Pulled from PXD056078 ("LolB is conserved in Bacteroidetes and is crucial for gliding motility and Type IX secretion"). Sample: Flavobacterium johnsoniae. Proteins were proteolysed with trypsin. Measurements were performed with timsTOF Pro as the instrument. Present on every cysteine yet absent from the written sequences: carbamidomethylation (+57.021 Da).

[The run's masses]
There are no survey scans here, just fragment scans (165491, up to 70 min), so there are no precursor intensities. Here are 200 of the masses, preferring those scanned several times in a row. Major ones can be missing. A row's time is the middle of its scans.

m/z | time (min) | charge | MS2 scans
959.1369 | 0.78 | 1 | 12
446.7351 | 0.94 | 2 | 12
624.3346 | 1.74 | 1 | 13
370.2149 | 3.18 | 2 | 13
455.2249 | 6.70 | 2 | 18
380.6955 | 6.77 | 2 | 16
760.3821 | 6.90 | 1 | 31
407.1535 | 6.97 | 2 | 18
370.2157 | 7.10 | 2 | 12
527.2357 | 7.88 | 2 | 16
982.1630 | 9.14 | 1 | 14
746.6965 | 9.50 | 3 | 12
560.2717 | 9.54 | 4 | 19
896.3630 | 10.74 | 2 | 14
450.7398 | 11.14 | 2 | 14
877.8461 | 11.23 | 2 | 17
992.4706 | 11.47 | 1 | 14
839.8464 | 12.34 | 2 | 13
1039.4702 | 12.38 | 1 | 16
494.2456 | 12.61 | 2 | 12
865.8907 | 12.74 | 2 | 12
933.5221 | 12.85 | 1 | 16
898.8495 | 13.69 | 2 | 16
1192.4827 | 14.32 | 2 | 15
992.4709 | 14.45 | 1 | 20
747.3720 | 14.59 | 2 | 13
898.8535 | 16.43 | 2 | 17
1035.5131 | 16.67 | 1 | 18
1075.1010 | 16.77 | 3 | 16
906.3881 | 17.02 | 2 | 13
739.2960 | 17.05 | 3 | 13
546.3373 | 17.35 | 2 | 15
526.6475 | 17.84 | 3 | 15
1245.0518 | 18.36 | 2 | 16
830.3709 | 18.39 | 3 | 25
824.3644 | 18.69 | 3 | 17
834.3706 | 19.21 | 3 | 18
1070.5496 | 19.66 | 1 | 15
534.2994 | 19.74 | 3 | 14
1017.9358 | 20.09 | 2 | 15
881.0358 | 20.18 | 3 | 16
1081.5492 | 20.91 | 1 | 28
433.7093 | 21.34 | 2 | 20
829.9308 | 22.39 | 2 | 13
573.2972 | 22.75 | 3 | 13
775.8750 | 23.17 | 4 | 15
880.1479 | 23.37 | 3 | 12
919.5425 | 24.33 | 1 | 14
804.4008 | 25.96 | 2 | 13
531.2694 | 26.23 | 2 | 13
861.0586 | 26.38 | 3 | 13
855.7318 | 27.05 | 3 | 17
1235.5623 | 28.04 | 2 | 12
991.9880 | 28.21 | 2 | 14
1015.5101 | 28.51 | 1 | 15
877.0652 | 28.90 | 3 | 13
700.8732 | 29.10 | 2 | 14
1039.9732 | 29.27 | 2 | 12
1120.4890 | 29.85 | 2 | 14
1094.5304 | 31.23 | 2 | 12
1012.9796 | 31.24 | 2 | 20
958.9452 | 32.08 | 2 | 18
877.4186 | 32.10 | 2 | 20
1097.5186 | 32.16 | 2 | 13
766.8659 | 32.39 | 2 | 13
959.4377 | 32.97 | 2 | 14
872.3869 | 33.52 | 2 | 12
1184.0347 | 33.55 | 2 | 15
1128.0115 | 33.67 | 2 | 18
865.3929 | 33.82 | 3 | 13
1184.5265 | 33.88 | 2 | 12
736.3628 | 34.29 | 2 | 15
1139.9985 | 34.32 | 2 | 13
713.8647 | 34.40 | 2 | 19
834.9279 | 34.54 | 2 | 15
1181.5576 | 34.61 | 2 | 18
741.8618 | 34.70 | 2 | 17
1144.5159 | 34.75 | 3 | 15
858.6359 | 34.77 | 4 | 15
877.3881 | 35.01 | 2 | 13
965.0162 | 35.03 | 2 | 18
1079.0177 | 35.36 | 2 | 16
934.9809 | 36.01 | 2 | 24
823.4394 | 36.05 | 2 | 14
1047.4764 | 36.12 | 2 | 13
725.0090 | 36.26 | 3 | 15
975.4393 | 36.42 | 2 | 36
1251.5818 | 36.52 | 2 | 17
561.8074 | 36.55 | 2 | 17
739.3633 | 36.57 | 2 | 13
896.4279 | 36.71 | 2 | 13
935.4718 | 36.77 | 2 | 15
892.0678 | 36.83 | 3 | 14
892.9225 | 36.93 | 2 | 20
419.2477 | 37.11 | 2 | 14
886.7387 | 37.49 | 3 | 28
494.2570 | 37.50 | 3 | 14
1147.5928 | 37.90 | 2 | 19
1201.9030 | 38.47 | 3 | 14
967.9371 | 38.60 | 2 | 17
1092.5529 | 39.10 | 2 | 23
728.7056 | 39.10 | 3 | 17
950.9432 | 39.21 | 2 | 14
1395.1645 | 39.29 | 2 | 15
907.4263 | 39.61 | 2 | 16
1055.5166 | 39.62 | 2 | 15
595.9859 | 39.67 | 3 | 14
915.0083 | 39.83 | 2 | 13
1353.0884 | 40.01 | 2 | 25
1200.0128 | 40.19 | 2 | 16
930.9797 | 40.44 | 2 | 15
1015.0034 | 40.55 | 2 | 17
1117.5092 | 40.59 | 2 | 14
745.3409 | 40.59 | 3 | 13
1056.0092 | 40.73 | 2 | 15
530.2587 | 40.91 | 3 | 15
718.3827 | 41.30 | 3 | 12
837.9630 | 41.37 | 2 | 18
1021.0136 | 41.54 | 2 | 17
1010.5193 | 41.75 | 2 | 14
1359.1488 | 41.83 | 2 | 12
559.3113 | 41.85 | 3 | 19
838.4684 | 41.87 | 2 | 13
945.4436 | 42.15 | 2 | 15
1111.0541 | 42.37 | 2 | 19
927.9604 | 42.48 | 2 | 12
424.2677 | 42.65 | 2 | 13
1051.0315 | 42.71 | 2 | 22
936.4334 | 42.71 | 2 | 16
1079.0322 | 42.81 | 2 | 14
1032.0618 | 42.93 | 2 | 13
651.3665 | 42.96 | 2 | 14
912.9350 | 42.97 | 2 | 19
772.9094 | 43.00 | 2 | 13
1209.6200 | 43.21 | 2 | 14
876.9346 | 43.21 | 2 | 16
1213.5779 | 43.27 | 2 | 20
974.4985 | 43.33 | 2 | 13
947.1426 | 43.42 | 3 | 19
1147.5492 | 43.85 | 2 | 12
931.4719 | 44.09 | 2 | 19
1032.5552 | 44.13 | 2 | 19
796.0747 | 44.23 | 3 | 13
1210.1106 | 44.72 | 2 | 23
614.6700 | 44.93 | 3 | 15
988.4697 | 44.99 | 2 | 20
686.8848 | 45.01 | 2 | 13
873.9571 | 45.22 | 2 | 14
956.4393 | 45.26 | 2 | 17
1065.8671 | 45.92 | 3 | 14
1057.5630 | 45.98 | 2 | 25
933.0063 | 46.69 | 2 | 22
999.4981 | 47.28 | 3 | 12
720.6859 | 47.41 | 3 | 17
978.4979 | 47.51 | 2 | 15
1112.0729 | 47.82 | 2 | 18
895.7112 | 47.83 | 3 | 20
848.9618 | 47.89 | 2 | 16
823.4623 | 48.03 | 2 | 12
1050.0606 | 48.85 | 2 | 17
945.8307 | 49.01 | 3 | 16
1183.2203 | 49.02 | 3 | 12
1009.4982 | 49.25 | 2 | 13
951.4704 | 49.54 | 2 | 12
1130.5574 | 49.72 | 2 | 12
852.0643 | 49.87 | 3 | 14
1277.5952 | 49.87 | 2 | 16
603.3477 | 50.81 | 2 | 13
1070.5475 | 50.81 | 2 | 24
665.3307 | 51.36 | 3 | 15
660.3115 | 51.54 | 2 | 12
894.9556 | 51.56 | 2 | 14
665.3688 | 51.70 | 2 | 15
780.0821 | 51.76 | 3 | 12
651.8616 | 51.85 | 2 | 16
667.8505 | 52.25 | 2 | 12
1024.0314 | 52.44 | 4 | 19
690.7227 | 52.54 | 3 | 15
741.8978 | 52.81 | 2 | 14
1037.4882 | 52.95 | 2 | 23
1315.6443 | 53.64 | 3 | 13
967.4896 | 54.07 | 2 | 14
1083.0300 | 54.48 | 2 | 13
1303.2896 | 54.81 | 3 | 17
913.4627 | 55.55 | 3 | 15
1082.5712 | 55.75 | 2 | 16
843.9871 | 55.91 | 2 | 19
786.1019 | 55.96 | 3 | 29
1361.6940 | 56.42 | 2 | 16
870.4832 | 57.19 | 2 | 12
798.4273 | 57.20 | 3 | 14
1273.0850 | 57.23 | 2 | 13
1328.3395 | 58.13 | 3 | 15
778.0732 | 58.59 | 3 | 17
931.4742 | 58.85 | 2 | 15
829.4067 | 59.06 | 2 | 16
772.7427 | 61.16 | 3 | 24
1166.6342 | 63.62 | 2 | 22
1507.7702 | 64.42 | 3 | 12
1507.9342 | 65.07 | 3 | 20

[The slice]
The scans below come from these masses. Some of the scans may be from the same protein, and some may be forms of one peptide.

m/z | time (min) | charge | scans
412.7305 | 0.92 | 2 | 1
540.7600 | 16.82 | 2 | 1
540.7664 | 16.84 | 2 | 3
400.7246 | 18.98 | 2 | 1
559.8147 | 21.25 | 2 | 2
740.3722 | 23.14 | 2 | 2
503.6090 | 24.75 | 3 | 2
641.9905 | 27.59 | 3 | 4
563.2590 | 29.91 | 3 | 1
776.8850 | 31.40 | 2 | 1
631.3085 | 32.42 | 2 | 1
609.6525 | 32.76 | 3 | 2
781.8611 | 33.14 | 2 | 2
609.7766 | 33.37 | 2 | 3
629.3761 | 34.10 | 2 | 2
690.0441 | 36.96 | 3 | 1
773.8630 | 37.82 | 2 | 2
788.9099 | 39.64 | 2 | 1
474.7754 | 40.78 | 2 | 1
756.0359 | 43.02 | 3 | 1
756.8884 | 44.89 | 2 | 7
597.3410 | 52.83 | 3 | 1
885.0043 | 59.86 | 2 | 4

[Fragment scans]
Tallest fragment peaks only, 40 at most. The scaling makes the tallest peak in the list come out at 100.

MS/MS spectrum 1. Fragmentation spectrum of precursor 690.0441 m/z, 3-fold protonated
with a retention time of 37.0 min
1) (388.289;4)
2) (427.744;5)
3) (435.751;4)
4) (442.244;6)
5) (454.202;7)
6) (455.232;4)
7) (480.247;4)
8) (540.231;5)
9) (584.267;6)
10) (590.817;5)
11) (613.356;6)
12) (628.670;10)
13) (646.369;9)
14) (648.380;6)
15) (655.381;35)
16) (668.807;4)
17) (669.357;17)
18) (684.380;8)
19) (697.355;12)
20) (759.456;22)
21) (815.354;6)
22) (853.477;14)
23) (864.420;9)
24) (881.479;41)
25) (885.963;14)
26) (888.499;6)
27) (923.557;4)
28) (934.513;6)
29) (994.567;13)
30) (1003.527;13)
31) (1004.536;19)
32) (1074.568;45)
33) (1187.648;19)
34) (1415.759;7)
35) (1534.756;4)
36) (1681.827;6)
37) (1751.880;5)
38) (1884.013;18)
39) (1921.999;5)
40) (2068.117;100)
Peak annotations: 2068.117 prec, 1074.568 y9, 881.479 b8, 655.381 b6, 759.456 y6, 1187.648 y10, 1884.013 y16, 885.963 y15^2, 853.477 a8, 994.567 b9, 1003.527 y8, 628.670 y16^3, 646.369 y5, 684.380 prec-NH3^3, 888.499 y7, 1921.999 b17, 590.817 b11^2, 1534.756 b14-NH3, 435.751 y7-H2O^2, 388.289 y3
Call: ALIKDNPELADELEEKIK
Chance of being right: 99%
From: Protein RecA (recA, A5FLA2)

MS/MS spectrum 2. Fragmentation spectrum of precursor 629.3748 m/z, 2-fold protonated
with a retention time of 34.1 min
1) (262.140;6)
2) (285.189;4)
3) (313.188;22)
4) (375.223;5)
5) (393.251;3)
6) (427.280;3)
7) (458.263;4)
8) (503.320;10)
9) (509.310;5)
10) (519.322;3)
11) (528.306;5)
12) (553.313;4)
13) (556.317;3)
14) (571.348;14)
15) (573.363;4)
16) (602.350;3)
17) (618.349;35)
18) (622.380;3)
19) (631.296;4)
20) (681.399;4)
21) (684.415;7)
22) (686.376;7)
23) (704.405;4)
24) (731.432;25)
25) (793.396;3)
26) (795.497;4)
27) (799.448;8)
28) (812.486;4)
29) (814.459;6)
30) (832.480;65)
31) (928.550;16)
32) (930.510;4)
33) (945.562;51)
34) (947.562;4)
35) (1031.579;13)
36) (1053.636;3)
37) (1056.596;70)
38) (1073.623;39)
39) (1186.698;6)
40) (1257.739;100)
Peak annotations: 1257.739 prec, 1056.596 y9-NH3, 832.480 y7, 945.562 y8, 1073.623 y9, 618.349 y5, 731.432 y6, 313.188 b3, 503.320 y4, 1186.698 y10, 262.140 y2, 528.306 y9-H2O^2, 509.310 b5-H2O, 375.223 y3, 285.189 a3, 458.263 TLDK internal, 556.317 b10^2
Call: ALQLTLDKLDK
Chance of being right: 99%
From: Protein RecA (recA, A5FLA2)

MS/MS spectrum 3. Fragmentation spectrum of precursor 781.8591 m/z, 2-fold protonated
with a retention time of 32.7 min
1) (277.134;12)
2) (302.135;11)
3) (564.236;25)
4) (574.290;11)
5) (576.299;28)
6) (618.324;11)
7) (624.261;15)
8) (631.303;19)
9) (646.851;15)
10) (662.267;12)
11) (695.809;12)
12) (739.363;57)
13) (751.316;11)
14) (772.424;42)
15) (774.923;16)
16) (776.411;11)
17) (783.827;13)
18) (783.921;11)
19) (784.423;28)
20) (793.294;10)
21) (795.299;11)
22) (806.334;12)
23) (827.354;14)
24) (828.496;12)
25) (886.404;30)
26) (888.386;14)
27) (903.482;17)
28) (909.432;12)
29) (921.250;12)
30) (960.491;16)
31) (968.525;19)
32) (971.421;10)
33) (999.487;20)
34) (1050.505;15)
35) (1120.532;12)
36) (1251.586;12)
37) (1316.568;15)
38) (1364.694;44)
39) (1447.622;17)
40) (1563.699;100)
Peak annotations: 739.363 y7, 886.404 y8, 576.299 y6, 564.236 b5, 999.487 y9, 631.303 y11^2, 806.334 b7-H2O, 695.809 y12^2, 302.135 b3
Call: TAEFDIM(+15.99)YGEGVSK
Chance of being right: 90%
From: Protein RecA (recA, A5FLA2)

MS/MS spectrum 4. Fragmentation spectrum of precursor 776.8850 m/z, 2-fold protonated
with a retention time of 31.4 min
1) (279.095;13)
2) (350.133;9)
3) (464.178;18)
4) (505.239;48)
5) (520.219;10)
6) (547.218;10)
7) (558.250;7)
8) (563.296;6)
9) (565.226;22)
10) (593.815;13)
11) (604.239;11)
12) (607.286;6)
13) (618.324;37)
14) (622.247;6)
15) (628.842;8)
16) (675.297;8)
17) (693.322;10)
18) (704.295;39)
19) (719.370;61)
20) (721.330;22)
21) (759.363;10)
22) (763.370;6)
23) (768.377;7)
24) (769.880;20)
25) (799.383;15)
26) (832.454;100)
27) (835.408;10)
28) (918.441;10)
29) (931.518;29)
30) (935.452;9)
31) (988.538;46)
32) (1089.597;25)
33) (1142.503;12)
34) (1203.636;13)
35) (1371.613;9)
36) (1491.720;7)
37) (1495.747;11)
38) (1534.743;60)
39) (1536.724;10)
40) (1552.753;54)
Peak annotations: 832.454 y7, 719.370 y6, 1552.753 prec, 505.239 y4, 988.538 y9, 704.295 b7-NH3, 618.324 y5, 931.518 y8, 1089.597 y10, 565.226 b5, 464.178 b4, 279.095 b2, 1203.636 y11, 593.815 y11-NH3^2, 604.239 b6-H2O, 547.218 b5-H2O, 350.133 b3, 935.452 b9, 628.842 y12-H2O^2, 768.377 prec-NH3^2, 622.247 b6
Call: YDANTGVLTISENR
Chance of being right: 99%
From: Nitric oxide reductase large subunit-like protein (Fjoh_2413, A5FH83)

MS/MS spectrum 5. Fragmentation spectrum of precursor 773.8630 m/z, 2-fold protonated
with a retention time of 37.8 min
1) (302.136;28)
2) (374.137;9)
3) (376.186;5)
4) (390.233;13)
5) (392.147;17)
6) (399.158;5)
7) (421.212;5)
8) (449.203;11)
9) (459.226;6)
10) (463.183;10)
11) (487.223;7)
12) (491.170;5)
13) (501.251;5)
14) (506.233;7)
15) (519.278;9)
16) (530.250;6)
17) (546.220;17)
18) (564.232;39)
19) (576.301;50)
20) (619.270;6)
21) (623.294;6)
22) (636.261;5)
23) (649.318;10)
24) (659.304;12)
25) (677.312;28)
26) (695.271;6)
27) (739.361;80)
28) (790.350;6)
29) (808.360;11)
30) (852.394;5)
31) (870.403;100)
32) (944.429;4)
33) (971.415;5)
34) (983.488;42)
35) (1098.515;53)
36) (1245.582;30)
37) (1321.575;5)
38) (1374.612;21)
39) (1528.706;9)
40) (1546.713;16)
Against scan 3, this peptide measures about 15.99 Da lighter. Shared peaks include that scan's b3, b5, y6 and y7. Shifted by that mass, divided by the ion's charge: scan 3's y8 to 870.403, y9 to 983.488, y11^2 to 623.294.
Peak annotations: 870.403 y8, 739.361 y7, 1098.515 y10, 576.301 y6, 983.488 y9, 564.232 b5, 1245.582 y11, 302.136 b3, 677.312 b6, 1374.612 y12, 392.147 EFD internal, 546.220 b5-H2O, 1546.713 prec, 390.233 y4, 659.304 b6-H2O, 449.203 b4, 808.360 b7, 649.318 a6, 463.183 AEFD internal, 374.137 EFD-H2O internal, 519.278 y5, 623.294 y11^2, 790.350 b7-H2O, 971.415 b8, 852.394 y8-H2O, 376.186 FDI internal
Call: TAEFDIMYGEGVSK
Chance of being right: 99%
From: Protein RecA (recA, A5FLA2)

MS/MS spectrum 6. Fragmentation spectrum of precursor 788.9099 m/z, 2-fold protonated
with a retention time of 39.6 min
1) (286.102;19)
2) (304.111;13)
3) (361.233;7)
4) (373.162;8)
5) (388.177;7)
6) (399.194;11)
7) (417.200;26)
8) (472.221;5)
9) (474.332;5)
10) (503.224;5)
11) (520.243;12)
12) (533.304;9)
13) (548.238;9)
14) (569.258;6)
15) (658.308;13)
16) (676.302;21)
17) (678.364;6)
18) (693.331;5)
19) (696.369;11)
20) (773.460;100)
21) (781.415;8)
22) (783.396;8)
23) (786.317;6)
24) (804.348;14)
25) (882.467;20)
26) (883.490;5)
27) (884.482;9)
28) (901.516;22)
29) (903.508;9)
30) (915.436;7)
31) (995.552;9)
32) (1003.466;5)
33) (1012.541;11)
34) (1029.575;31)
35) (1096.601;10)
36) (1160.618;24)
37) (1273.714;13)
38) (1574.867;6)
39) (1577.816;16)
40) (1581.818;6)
Peak annotations: 773.460 y7, 1029.575 y9, 417.200 b4, 1160.618 y10, 901.516 y8, 676.302 b6, 286.102 b3-H2O, 804.348 b7, 304.111 b3, 1273.714 y11, 520.243 a5, 1012.541 y9-NH3, 399.194 b4-H2O, 884.482 y8-NH3, 548.238 b5, 883.490 y8-H2O, 474.332 y4
Call: SSELMQQPAMITLK
Chance of being right: 90%
From: Nitric oxide reductase large subunit-like protein (Fjoh_2413, A5FH83)

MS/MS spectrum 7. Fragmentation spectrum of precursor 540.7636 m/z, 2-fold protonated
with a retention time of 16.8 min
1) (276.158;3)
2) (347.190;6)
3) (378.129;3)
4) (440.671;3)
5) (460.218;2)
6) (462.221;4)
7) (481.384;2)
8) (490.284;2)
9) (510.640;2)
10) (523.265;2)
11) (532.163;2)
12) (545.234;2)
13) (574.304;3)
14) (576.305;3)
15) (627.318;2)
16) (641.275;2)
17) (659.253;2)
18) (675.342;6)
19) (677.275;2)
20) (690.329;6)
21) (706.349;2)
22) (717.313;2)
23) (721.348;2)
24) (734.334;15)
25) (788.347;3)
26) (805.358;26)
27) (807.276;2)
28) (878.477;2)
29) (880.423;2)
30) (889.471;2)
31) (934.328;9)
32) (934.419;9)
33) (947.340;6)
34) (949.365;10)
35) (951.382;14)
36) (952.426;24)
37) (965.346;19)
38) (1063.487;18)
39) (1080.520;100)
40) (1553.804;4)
Peak annotations: 1080.520 prec, 805.358 b7, 952.426 y8, 734.334 b6, 934.419 b8, 690.329 y6, 347.190 y3, 462.221 y4, 788.347 b7-NH3, 276.158 y2, 378.129 FDD internal, 717.313 b6-NH3
Call: KFDDLDAEK
Chance of being right: 99%
From: Nitric oxide reductase large subunit-like protein (Fjoh_2413, A5FH83)

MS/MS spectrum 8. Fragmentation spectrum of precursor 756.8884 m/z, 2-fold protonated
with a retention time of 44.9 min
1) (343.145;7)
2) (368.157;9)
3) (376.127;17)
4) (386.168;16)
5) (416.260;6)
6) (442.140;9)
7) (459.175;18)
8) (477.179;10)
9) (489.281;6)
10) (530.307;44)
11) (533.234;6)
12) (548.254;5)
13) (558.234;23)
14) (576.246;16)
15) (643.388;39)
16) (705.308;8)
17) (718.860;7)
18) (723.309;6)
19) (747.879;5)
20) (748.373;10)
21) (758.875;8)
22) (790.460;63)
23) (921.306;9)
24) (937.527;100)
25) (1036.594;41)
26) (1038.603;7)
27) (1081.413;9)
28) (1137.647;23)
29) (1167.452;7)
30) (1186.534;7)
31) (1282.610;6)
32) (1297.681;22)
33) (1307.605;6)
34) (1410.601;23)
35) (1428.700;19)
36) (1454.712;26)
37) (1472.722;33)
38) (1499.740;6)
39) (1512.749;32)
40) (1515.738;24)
Peak annotations: 937.527 y7, 790.460 y6, 530.307 y4, 1036.594 y8, 643.388 y5, 558.234 b5-H2O, 1137.647 y9, 1297.681 y10, 376.127 b3, 576.246 b5, 477.179 b4, 748.373 prec-NH3^2, 705.308 b6-H2O, 723.309 b6, 416.260 y3, 548.254 a5, 747.879 prec-H2O^2
Call: TNCTVFFINQLR
Chance of being right: 99%
From: Protein RecA (recA, A5FLA2)

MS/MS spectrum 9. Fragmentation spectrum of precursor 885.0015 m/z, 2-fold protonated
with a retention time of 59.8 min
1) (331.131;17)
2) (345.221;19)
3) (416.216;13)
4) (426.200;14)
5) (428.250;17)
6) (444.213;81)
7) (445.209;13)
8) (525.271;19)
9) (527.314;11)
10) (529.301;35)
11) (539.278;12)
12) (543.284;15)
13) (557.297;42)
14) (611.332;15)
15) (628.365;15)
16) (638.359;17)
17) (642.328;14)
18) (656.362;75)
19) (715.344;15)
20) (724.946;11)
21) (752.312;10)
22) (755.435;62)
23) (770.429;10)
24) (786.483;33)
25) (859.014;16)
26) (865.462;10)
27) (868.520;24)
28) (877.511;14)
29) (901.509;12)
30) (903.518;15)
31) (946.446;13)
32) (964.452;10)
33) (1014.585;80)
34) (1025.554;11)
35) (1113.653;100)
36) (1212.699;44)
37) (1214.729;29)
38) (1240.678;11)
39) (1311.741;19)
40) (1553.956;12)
Peak annotations: 1113.653 y11, 444.213 b5, 1014.585 y10, 656.362 b7, 755.435 b8, 1212.699 y12, 557.297 b6, 529.301 a6, 786.483 y8, 868.520 b9, 345.221 y3, 1311.741 b14, 638.359 b7-H2O, 426.200 b5-H2O, 416.216 a5, 1553.956 y15, 901.509 y9, 539.278 b6-H2O, 1240.678 b13
Call: SGAIDIVVIDSVAALTPK
Chance of being right: 90%
From: Protein RecA (recA, A5FLA2)

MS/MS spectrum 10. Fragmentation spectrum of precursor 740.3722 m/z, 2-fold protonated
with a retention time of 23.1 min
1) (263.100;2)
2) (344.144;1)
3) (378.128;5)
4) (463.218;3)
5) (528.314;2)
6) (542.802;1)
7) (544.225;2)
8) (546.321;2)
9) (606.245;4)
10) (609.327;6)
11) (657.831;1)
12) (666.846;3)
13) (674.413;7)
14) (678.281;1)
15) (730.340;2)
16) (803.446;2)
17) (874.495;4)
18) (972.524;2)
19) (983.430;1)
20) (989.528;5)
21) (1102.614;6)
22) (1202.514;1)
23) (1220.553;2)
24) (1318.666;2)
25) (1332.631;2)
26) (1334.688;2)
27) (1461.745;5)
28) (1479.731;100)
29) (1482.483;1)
Peak annotations: 1479.731 prec, 674.413 y6, 609.327 y11^2, 1102.614 y10, 378.128 b3, 989.528 y9, 874.495 y8, 606.245 b5, 666.846 y12^2, 1220.553 b11, 263.100 b2, 546.321 y5, 528.314 y5-H2O, 344.144 DDL internal, 1202.514 b11-H2O, 657.831 y12-H2O^2, 542.802 y10-H2O^2
Call: FDDLDAEKQSALK
Chance of being right: 99%
From: Nitric oxide reductase large subunit-like protein (Fjoh_2413, A5FH83)

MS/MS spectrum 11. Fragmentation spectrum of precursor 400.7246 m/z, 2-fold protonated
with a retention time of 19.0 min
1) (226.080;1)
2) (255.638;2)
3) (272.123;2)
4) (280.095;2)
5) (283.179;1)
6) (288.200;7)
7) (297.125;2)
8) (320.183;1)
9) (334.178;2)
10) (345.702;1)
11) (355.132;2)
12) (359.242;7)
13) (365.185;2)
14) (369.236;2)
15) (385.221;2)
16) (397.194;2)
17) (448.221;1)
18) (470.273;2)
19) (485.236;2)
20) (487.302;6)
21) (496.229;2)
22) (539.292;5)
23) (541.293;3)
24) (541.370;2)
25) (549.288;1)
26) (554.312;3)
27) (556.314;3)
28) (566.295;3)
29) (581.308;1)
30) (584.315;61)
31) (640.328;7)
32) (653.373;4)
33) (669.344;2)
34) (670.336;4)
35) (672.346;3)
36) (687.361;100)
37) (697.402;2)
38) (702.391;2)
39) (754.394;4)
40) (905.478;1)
Peak annotations: 687.361 y6, 288.200 y2, 359.242 y3, 487.302 y4, 539.292 y5-NH3, 670.336 y6-NH3, 556.314 y5, 669.344 y6-H2O, 496.229 b5-NH3, 470.273 y4-NH3
Call: LMS(-18.01)QALR
Chance of being right: 90%
From: Protein RecA (recA, A5FLA2)

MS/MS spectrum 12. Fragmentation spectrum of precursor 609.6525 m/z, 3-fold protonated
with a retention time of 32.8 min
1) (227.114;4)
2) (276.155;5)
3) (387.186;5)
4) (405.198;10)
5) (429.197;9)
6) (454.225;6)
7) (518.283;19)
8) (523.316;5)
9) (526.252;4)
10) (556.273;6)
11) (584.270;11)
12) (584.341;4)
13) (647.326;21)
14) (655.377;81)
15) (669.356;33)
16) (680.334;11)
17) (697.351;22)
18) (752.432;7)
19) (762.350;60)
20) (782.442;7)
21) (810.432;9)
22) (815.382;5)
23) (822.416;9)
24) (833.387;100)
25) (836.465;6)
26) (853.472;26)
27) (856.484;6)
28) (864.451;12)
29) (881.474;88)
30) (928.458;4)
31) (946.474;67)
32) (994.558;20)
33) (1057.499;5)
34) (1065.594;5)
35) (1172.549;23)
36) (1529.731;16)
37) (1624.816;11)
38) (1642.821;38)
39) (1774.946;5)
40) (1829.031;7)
Compared with scan 1, the neutral mass is about 241.17 Da lighter. Shared peaks include scan 1's b6, b8 and b9. Moved by the same mass: that scan's y5 to 405.198 (y3 here), y6 to 518.283 (y4 here), y7 to 647.326 (y5 here), y8 to 762.350 (y6 here), y9 to 833.387 (y7 here).
Peak annotations: 833.387 y7, 881.474 b8, 655.377 b6, 946.474 y8, 762.350 y6, 1642.821 y14, 853.472 a8, 647.326 y5, 994.558 b9, 518.283 y4, 1529.731 y13, 864.451 b8-NH3, 1624.816 y14-H2O, 405.198 y3, 429.197 ELAD internal, 752.432 b7, 387.186 y3-H2O, 276.155 y2, 815.382 y7-H2O, 1065.594 b10, 1057.499 y9-H2O, 928.458 y8-H2O, 526.252 PELAD internal
Call: ALIKDNPELADELEEK
Chance of being right: 99%
From: Protein RecA (recA, A5FLA2)

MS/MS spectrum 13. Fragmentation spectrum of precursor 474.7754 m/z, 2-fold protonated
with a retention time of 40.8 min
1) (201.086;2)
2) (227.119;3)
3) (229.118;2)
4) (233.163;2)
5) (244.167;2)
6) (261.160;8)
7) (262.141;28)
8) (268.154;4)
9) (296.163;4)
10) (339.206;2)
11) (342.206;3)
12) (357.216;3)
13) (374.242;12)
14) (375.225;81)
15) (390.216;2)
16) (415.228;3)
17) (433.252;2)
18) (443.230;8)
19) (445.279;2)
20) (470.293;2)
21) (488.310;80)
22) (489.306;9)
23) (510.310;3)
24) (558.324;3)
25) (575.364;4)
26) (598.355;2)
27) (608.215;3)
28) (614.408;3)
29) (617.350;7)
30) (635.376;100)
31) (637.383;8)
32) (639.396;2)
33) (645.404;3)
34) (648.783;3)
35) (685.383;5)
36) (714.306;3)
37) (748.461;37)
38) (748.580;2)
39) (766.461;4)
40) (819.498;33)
Peak annotations: 635.376 y5, 375.225 y3, 488.310 y4, 748.461 y6, 819.498 y7, 262.141 y2, 374.242 LFI internal, 443.230 b4-H2O, 261.160 LF internal, 296.163 b3-H2O, 357.216 y3-H2O, 470.293 y4-H2O, 233.163 LF-CO internal, 229.118 LD internal, 445.279 ALFI internal, 201.086 b2
Call: EALFILDK
Chance of being right: 99%
From: Nitric oxide reductase large subunit-like protein (Fjoh_2413, A5FH83)

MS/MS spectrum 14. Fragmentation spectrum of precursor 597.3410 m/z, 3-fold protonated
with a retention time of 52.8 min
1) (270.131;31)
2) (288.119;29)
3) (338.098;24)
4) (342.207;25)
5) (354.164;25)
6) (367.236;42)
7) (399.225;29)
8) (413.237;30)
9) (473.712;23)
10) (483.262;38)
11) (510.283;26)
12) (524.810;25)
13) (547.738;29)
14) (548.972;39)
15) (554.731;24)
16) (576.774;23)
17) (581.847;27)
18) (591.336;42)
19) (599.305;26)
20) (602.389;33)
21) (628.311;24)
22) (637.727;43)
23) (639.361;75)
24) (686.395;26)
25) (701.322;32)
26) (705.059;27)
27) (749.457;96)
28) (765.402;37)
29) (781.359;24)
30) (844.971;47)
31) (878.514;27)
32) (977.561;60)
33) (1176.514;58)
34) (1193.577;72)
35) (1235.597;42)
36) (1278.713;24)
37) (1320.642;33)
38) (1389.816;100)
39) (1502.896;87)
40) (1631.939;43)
Peak annotations: 1389.816 y12, 749.457 y6, 1502.896 y13, 977.561 y8, 844.971 y15^2, 1631.939 y14, 591.336 prec-H2O^3, 602.389 y5, 288.119 b3, 399.225 DLAV internal, 878.514 y7, 686.395 y12-H2O^2, 524.810 y9^2, 342.207 ILD internal
Call: TGEILDLAVEFDIVKK
Chance of being right: 99%
From: Protein RecA (recA, A5FLA2)

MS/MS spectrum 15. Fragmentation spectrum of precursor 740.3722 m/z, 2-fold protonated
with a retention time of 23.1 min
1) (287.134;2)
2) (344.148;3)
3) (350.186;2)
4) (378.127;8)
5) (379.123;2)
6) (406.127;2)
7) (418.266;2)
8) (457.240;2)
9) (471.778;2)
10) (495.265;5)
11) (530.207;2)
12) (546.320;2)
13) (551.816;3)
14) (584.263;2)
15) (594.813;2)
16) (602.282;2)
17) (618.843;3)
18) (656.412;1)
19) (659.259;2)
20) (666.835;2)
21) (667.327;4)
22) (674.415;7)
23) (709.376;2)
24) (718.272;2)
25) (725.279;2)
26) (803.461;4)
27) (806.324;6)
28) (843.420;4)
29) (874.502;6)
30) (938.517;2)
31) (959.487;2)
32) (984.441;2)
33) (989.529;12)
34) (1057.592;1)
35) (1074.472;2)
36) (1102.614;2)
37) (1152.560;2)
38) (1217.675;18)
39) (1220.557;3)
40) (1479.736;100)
Same precursor as scan 10 and at about the same time. The peaks in common include scan 10's b3, b11, y5, y6, y8, y9, y10 and y12^2.
Peak annotations: 1479.736 prec, 989.529 y9, 378.127 b3, 674.415 y6, 806.324 b7, 874.502 y8, 495.265 y9^2, 803.461 y7, 667.327 b12^2, 551.816 y10^2, 1220.557 b11, 344.148 DDL internal, 666.835 y12^2, 659.259 b6-H2O, 1102.614 y10, 418.266 y4, 457.240 AEKQ internal, 546.320 y5, 287.134 QSA internal, 656.412 y6-H2O
Call: FDDLDAEKQSALK
Chance of being right: 99%
From: Nitric oxide reductase large subunit-like protein (Fjoh_2413, A5FH83)

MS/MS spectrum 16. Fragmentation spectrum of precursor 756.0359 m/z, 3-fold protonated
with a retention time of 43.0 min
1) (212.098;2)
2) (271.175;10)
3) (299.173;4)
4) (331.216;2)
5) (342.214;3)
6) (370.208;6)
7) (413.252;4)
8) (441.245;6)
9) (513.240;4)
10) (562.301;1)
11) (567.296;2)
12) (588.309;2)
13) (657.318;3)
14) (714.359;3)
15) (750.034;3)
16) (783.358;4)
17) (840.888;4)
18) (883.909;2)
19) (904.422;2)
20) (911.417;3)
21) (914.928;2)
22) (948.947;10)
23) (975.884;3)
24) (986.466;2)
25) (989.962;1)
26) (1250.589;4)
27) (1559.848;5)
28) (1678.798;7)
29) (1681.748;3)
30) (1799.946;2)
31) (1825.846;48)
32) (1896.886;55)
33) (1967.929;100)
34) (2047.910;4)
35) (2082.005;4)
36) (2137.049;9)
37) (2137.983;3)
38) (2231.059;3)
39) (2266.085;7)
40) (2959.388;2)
Peak annotations: 1967.929 y17, 1896.886 y16, 1825.846 y15, 948.947 y16^2, 271.175 a4, 2266.085 prec, 1678.798 y14, 441.245 b6, 370.208 b5, 783.358 y13^2, 1250.589 y10, 299.173 b4, 413.252 a6, 513.240 y8-NH3^2, 342.214 a5, 750.034 prec-H2O^3, 588.309 b7, 904.422 y15-H2O^2
Call: AGGIAAFIDAEHAFDRNYAEK
Chance of being right: 90%
From: Protein RecA (recA, A5FLA2)

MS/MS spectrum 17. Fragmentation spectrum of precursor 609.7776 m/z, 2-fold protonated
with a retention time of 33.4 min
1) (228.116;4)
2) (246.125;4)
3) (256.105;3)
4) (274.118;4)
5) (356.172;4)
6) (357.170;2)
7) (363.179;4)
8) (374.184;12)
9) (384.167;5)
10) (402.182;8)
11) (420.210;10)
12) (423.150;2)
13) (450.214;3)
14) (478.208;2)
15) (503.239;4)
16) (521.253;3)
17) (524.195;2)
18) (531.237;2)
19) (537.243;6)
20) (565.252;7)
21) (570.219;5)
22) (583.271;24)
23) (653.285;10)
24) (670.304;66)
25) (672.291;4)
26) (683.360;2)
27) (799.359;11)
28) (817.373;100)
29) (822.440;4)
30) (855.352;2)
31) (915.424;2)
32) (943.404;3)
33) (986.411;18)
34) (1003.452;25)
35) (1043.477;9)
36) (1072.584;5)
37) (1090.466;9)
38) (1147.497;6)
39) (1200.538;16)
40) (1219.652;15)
Peak annotations: 817.373 y7, 670.304 y6, 1003.452 y8, 583.271 y5, 986.411 y8-NH3, 374.184 a4, 799.359 y7-H2O, 420.210 y4, 653.285 y6-NH3, 402.182 b4, 1147.497 y10, 384.167 b4-H2O, 246.125 SW-CO internal, 274.118 SW internal, 478.208 GSWF internal, 423.150 SYGD internal, 531.237 b5-H2O
Call: AGSWFSYGDTK
Chance of being right: 99%
From: Protein RecA (recA, A5FLA2)

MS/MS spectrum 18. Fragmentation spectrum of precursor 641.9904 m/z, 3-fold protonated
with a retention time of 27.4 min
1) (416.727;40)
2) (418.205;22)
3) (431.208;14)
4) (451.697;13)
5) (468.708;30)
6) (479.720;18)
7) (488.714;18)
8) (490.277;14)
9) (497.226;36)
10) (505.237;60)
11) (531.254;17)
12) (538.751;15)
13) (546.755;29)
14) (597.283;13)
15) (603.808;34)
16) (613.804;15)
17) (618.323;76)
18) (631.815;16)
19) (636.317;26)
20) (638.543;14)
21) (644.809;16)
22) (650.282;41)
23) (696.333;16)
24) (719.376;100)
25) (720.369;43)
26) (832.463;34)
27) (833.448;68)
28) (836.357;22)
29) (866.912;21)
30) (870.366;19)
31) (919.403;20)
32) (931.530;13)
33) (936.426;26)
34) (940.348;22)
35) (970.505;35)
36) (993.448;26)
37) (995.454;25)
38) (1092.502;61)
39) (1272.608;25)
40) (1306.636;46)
Relative to scan 4, the neutral mass is about 371.19 Da heavier. The peaks in common include scan 4's y4, y5, y6, y7 and y8. Moved by the same mass: scan 4's b2 to 650.282 (b5 here), b5 to 936.426 (b8 here), b6 to 993.448 (b9 here), b9 to 1306.636 (b12 here).
Peak annotations: 719.376 y6, 618.323 y5, 1092.502 b10, 505.237 y4, 1306.636 b12, 650.282 b5, 416.727 y7^2, 497.226 b9^2, 832.463 y7, 468.708 b8^2, 546.755 b10^2, 993.448 b9, 936.426 b8, 636.317 prec-NH3^3, 418.205 y3, 866.912 b16-NH3^2, 919.403 b8-NH3, 488.714 b9-NH3^2, 644.809 b12-H2O^2, 931.530 y8
Call: TNRYDANTGVLTISENR
Chance of being right: 99%
From: Nitric oxide reductase large subunit-like protein (Fjoh_2413, A5FH83)

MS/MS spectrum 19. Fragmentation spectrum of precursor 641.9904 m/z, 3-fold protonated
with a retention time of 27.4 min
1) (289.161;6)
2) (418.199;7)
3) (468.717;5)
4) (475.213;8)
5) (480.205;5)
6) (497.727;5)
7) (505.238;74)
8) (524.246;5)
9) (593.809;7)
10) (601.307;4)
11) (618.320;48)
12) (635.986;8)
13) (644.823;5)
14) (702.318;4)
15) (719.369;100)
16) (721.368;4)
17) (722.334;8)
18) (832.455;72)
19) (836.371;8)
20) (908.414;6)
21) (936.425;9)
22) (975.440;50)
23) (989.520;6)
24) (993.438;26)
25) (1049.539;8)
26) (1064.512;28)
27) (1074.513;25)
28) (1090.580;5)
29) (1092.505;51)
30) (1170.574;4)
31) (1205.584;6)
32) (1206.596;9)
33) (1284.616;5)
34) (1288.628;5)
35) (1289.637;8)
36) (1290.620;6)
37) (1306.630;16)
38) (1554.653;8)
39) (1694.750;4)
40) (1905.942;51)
The same precursor as scan 18 and at about the same time. Shared peaks include scan 18's b9, b10, b12, y3, y4, y5, y6 and y7.
Peak annotations: 719.369 y6, 505.238 y4, 832.455 y7, 1092.505 b10, 975.440 b9-H2O, 618.320 y5, 1064.512 a10, 993.438 b9, 1074.513 b10-H2O, 1306.630 b12, 936.425 b8, 1206.596 b11 13C, 1289.637 b12-NH3, 635.986 prec-H2O^3, 593.809 y11-NH3^2, 418.199 y3, 1205.584 b11, 289.161 y2, 1288.628 b12-H2O, 644.823 b12-H2O^2, 468.717 b8^2
Call: TNRYDANTGVLTISENR
Chance of being right: 99%
From: Nitric oxide reductase large subunit-like protein (Fjoh_2413, A5FH83)

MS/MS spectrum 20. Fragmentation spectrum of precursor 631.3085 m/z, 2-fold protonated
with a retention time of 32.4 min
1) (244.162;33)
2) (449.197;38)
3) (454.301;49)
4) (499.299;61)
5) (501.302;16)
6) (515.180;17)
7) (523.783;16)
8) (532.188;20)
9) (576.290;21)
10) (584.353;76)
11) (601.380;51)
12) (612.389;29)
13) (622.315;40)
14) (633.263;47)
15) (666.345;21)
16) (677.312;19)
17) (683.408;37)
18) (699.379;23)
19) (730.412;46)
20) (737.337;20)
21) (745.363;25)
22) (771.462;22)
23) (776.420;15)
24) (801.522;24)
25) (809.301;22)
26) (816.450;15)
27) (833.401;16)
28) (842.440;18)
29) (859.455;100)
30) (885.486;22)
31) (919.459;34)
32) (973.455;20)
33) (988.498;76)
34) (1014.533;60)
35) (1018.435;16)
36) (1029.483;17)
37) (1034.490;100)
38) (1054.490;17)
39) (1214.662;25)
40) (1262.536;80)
Peak annotations: 859.455 y7, 988.498 y8, 454.301 y4, 730.412 y6, 244.162 y2, 532.188 b5, 1018.435 b9
Call: SGEEEEFPLPK
Chance of being right: 90%
From: Nitric oxide reductase large subunit-like protein (Fjoh_2413, A5FH83)

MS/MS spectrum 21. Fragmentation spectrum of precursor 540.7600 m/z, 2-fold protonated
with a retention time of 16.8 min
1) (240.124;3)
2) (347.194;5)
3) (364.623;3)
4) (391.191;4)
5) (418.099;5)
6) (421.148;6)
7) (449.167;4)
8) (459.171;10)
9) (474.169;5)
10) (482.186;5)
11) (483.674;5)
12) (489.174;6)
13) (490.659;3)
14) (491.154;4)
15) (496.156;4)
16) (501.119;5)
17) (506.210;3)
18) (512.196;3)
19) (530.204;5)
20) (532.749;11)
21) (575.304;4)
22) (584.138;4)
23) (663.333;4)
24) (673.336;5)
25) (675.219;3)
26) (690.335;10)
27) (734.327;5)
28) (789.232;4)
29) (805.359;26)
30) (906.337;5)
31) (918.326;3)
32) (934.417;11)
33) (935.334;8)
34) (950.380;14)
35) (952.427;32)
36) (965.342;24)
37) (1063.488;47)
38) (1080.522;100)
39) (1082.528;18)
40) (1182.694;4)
Same precursor as scan 7 and at about the same time. Recurring here: scan 7's b6, b7, b8, y3, y6 and y8.
Peak annotations: 1080.522 prec, 952.427 y8, 805.359 b7, 934.417 b8, 459.171 DDLD internal, 690.335 y6, 347.194 y3, 734.327 b6, 575.304 y5, 391.191 b3
Call: KFDDLDAEK
Chance of being right: 90%
From: Nitric oxide reductase large subunit-like protein (Fjoh_2413, A5FH83)

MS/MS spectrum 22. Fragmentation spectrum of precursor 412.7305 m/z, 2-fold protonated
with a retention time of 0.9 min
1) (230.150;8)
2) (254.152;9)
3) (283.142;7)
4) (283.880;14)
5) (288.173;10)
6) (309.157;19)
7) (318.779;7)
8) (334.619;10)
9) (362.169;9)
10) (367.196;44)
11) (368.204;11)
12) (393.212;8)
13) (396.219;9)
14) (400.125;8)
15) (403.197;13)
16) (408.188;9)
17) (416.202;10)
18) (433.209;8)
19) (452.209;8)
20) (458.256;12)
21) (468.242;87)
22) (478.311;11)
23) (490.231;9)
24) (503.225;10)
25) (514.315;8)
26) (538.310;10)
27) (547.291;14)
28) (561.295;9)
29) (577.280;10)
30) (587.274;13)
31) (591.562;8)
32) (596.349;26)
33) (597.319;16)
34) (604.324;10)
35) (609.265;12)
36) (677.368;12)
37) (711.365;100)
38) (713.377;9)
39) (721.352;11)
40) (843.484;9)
Peak annotations: 711.365 y6, 468.242 y4, 367.196 y3, 458.256 b4, 230.150 KT internal, 393.212 KTY internal
Call: LDKTYGK
Chance of being right: 98%
From: Protein RecA (recA, A5FLA2)

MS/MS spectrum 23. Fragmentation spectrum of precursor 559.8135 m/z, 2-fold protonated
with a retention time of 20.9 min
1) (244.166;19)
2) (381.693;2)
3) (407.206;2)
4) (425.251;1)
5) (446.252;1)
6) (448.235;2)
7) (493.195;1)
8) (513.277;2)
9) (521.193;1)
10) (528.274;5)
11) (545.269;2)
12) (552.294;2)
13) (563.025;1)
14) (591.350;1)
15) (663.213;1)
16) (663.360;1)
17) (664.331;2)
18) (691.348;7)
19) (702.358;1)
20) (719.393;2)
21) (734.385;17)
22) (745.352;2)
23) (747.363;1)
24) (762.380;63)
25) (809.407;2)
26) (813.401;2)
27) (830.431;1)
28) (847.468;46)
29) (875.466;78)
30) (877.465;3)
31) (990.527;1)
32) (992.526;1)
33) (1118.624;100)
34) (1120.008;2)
Peak annotations: 1118.624 prec, 875.466 b7, 762.380 b6, 847.468 a7, 244.166 y2, 734.385 a6, 691.348 b5, 528.274 b4, 745.352 b6-NH3, 381.693 b6^2, 493.195 EEYA internal, 591.350 y5
Call: LREEYAIPK
Chance of being right: 98%
From: Nitric oxide reductase large subunit-like protein (Fjoh_2413, A5FH83)

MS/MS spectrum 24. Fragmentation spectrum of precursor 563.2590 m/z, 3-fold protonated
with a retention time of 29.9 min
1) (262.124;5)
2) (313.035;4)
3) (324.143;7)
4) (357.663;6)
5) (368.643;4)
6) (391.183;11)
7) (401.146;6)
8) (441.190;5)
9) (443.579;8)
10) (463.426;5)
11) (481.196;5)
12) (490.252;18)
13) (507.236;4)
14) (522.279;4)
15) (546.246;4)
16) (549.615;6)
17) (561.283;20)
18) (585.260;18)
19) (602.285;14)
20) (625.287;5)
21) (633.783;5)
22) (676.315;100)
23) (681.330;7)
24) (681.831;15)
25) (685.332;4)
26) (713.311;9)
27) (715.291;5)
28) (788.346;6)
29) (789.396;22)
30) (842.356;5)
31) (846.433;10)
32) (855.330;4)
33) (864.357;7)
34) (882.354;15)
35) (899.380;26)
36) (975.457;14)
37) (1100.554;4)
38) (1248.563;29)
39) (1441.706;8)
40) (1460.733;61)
Peak annotations: nothing assigned
Call: unassigned

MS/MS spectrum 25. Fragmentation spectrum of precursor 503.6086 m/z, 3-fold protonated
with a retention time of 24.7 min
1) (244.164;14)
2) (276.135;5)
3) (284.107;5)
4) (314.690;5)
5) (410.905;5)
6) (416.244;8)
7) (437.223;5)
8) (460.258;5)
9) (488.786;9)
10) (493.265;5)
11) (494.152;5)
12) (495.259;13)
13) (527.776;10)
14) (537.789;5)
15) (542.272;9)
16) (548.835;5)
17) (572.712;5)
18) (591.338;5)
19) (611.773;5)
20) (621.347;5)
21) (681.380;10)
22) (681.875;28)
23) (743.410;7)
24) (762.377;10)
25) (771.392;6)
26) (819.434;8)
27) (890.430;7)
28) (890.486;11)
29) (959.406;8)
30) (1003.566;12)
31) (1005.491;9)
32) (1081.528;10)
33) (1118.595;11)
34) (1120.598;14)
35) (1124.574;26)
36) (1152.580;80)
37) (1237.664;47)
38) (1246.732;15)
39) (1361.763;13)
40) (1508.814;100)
Relative to scan 23, the neutral mass is about 390.19 Da heavier. The peaks in common include scan 23's y2. Moved by the same mass: scan 23's b5 to 1081.528 (b8 here), b6 to 1152.580 (b9 here).
Peak annotations: 1152.580 b9, 681.875 b11^2, 1246.732 y10, 244.164 y2, 1361.763 y11, 1081.528 b8, 681.380 y11^2, 416.244 y10^3
Call: FDKLREEYAIPK
Chance of being right: 90%
From: Nitric oxide reductase large subunit-like protein (Fjoh_2413, A5FH83)

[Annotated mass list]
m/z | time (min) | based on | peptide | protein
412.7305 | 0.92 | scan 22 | LDKTYGK | recA
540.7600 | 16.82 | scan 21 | KFDDLDAEK | Nitric oxide reductase large subunit-like protein (A5FH83)
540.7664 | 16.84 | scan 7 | KFDDLDAEK | Nitric oxide reductase large subunit-like protein (A5FH83)
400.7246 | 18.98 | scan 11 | LMS(-18.01)QALR | recA
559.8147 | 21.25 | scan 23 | LREEYAIPK | Nitric oxide reductase large subunit-like protein (A5FH83)
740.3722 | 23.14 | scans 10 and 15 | FDDLDAEKQSALK | Nitric oxide reductase large subunit-like protein (A5FH83)
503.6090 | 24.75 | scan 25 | FDKLREEYAIPK | Nitric oxide reductase large subunit-like protein (A5FH83)
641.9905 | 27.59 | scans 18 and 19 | TNRYDANTGVLTISENR | Nitric oxide reductase large subunit-like protein (A5FH83)
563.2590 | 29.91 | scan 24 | unassigned | -
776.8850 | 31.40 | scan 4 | YDANTGVLTISENR | Nitric oxide reductase large subunit-like protein (A5FH83)
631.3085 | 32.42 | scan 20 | SGEEEEFPLPK | Nitric oxide reductase large subunit-like protein (A5FH83)
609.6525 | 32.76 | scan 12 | ALIKDNPELADELEEK | recA
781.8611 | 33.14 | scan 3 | TAEFDIM(+15.99)YGEGVSK | recA
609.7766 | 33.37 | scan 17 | AGSWFSYGDTK | recA
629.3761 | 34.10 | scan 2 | ALQLTLDKLDK | recA
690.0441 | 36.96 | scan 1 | ALIKDNPELADELEEKIK | recA
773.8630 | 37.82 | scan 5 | TAEFDIMYGEGVSK | recA
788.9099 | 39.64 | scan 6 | SSELMQQPAMITLK | Nitric oxide reductase large subunit-like protein (A5FH83)
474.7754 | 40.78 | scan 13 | EALFILDK | Nitric oxide reductase large subunit-like protein (A5FH83)
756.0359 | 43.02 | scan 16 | AGGIAAFIDAEHAFDRNYAEK | recA
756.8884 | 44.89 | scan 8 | TNCTVFFINQLR | recA
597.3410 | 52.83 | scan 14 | TGEILDLAVEFDIVKK | recA
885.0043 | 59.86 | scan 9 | SGAIDIVVIDSVAALTPK | recA

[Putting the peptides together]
- Scans 1, 2, 3, 5, 8, 9, 11, 12, 14, 16, 17 and 22: 11 peptides of Protein RecA (recA, A5FLA2). These scans cover residues 11-25, 88-108, 137-154, 172-178, 187-198, 259-299 and 309-326 of its 335 residues.
- Scans 4, 6, 7, 10, 13, 15, 18, 19, 20, 21, 23 and 25: 9 peptides of Nitric oxide reductase large subunit-like protein (Fjoh_2413, A5FH83). These scans cover residues 91-98, 107-120, 129-145, 166-177, 254-264 and 701-714 of its 744 residues.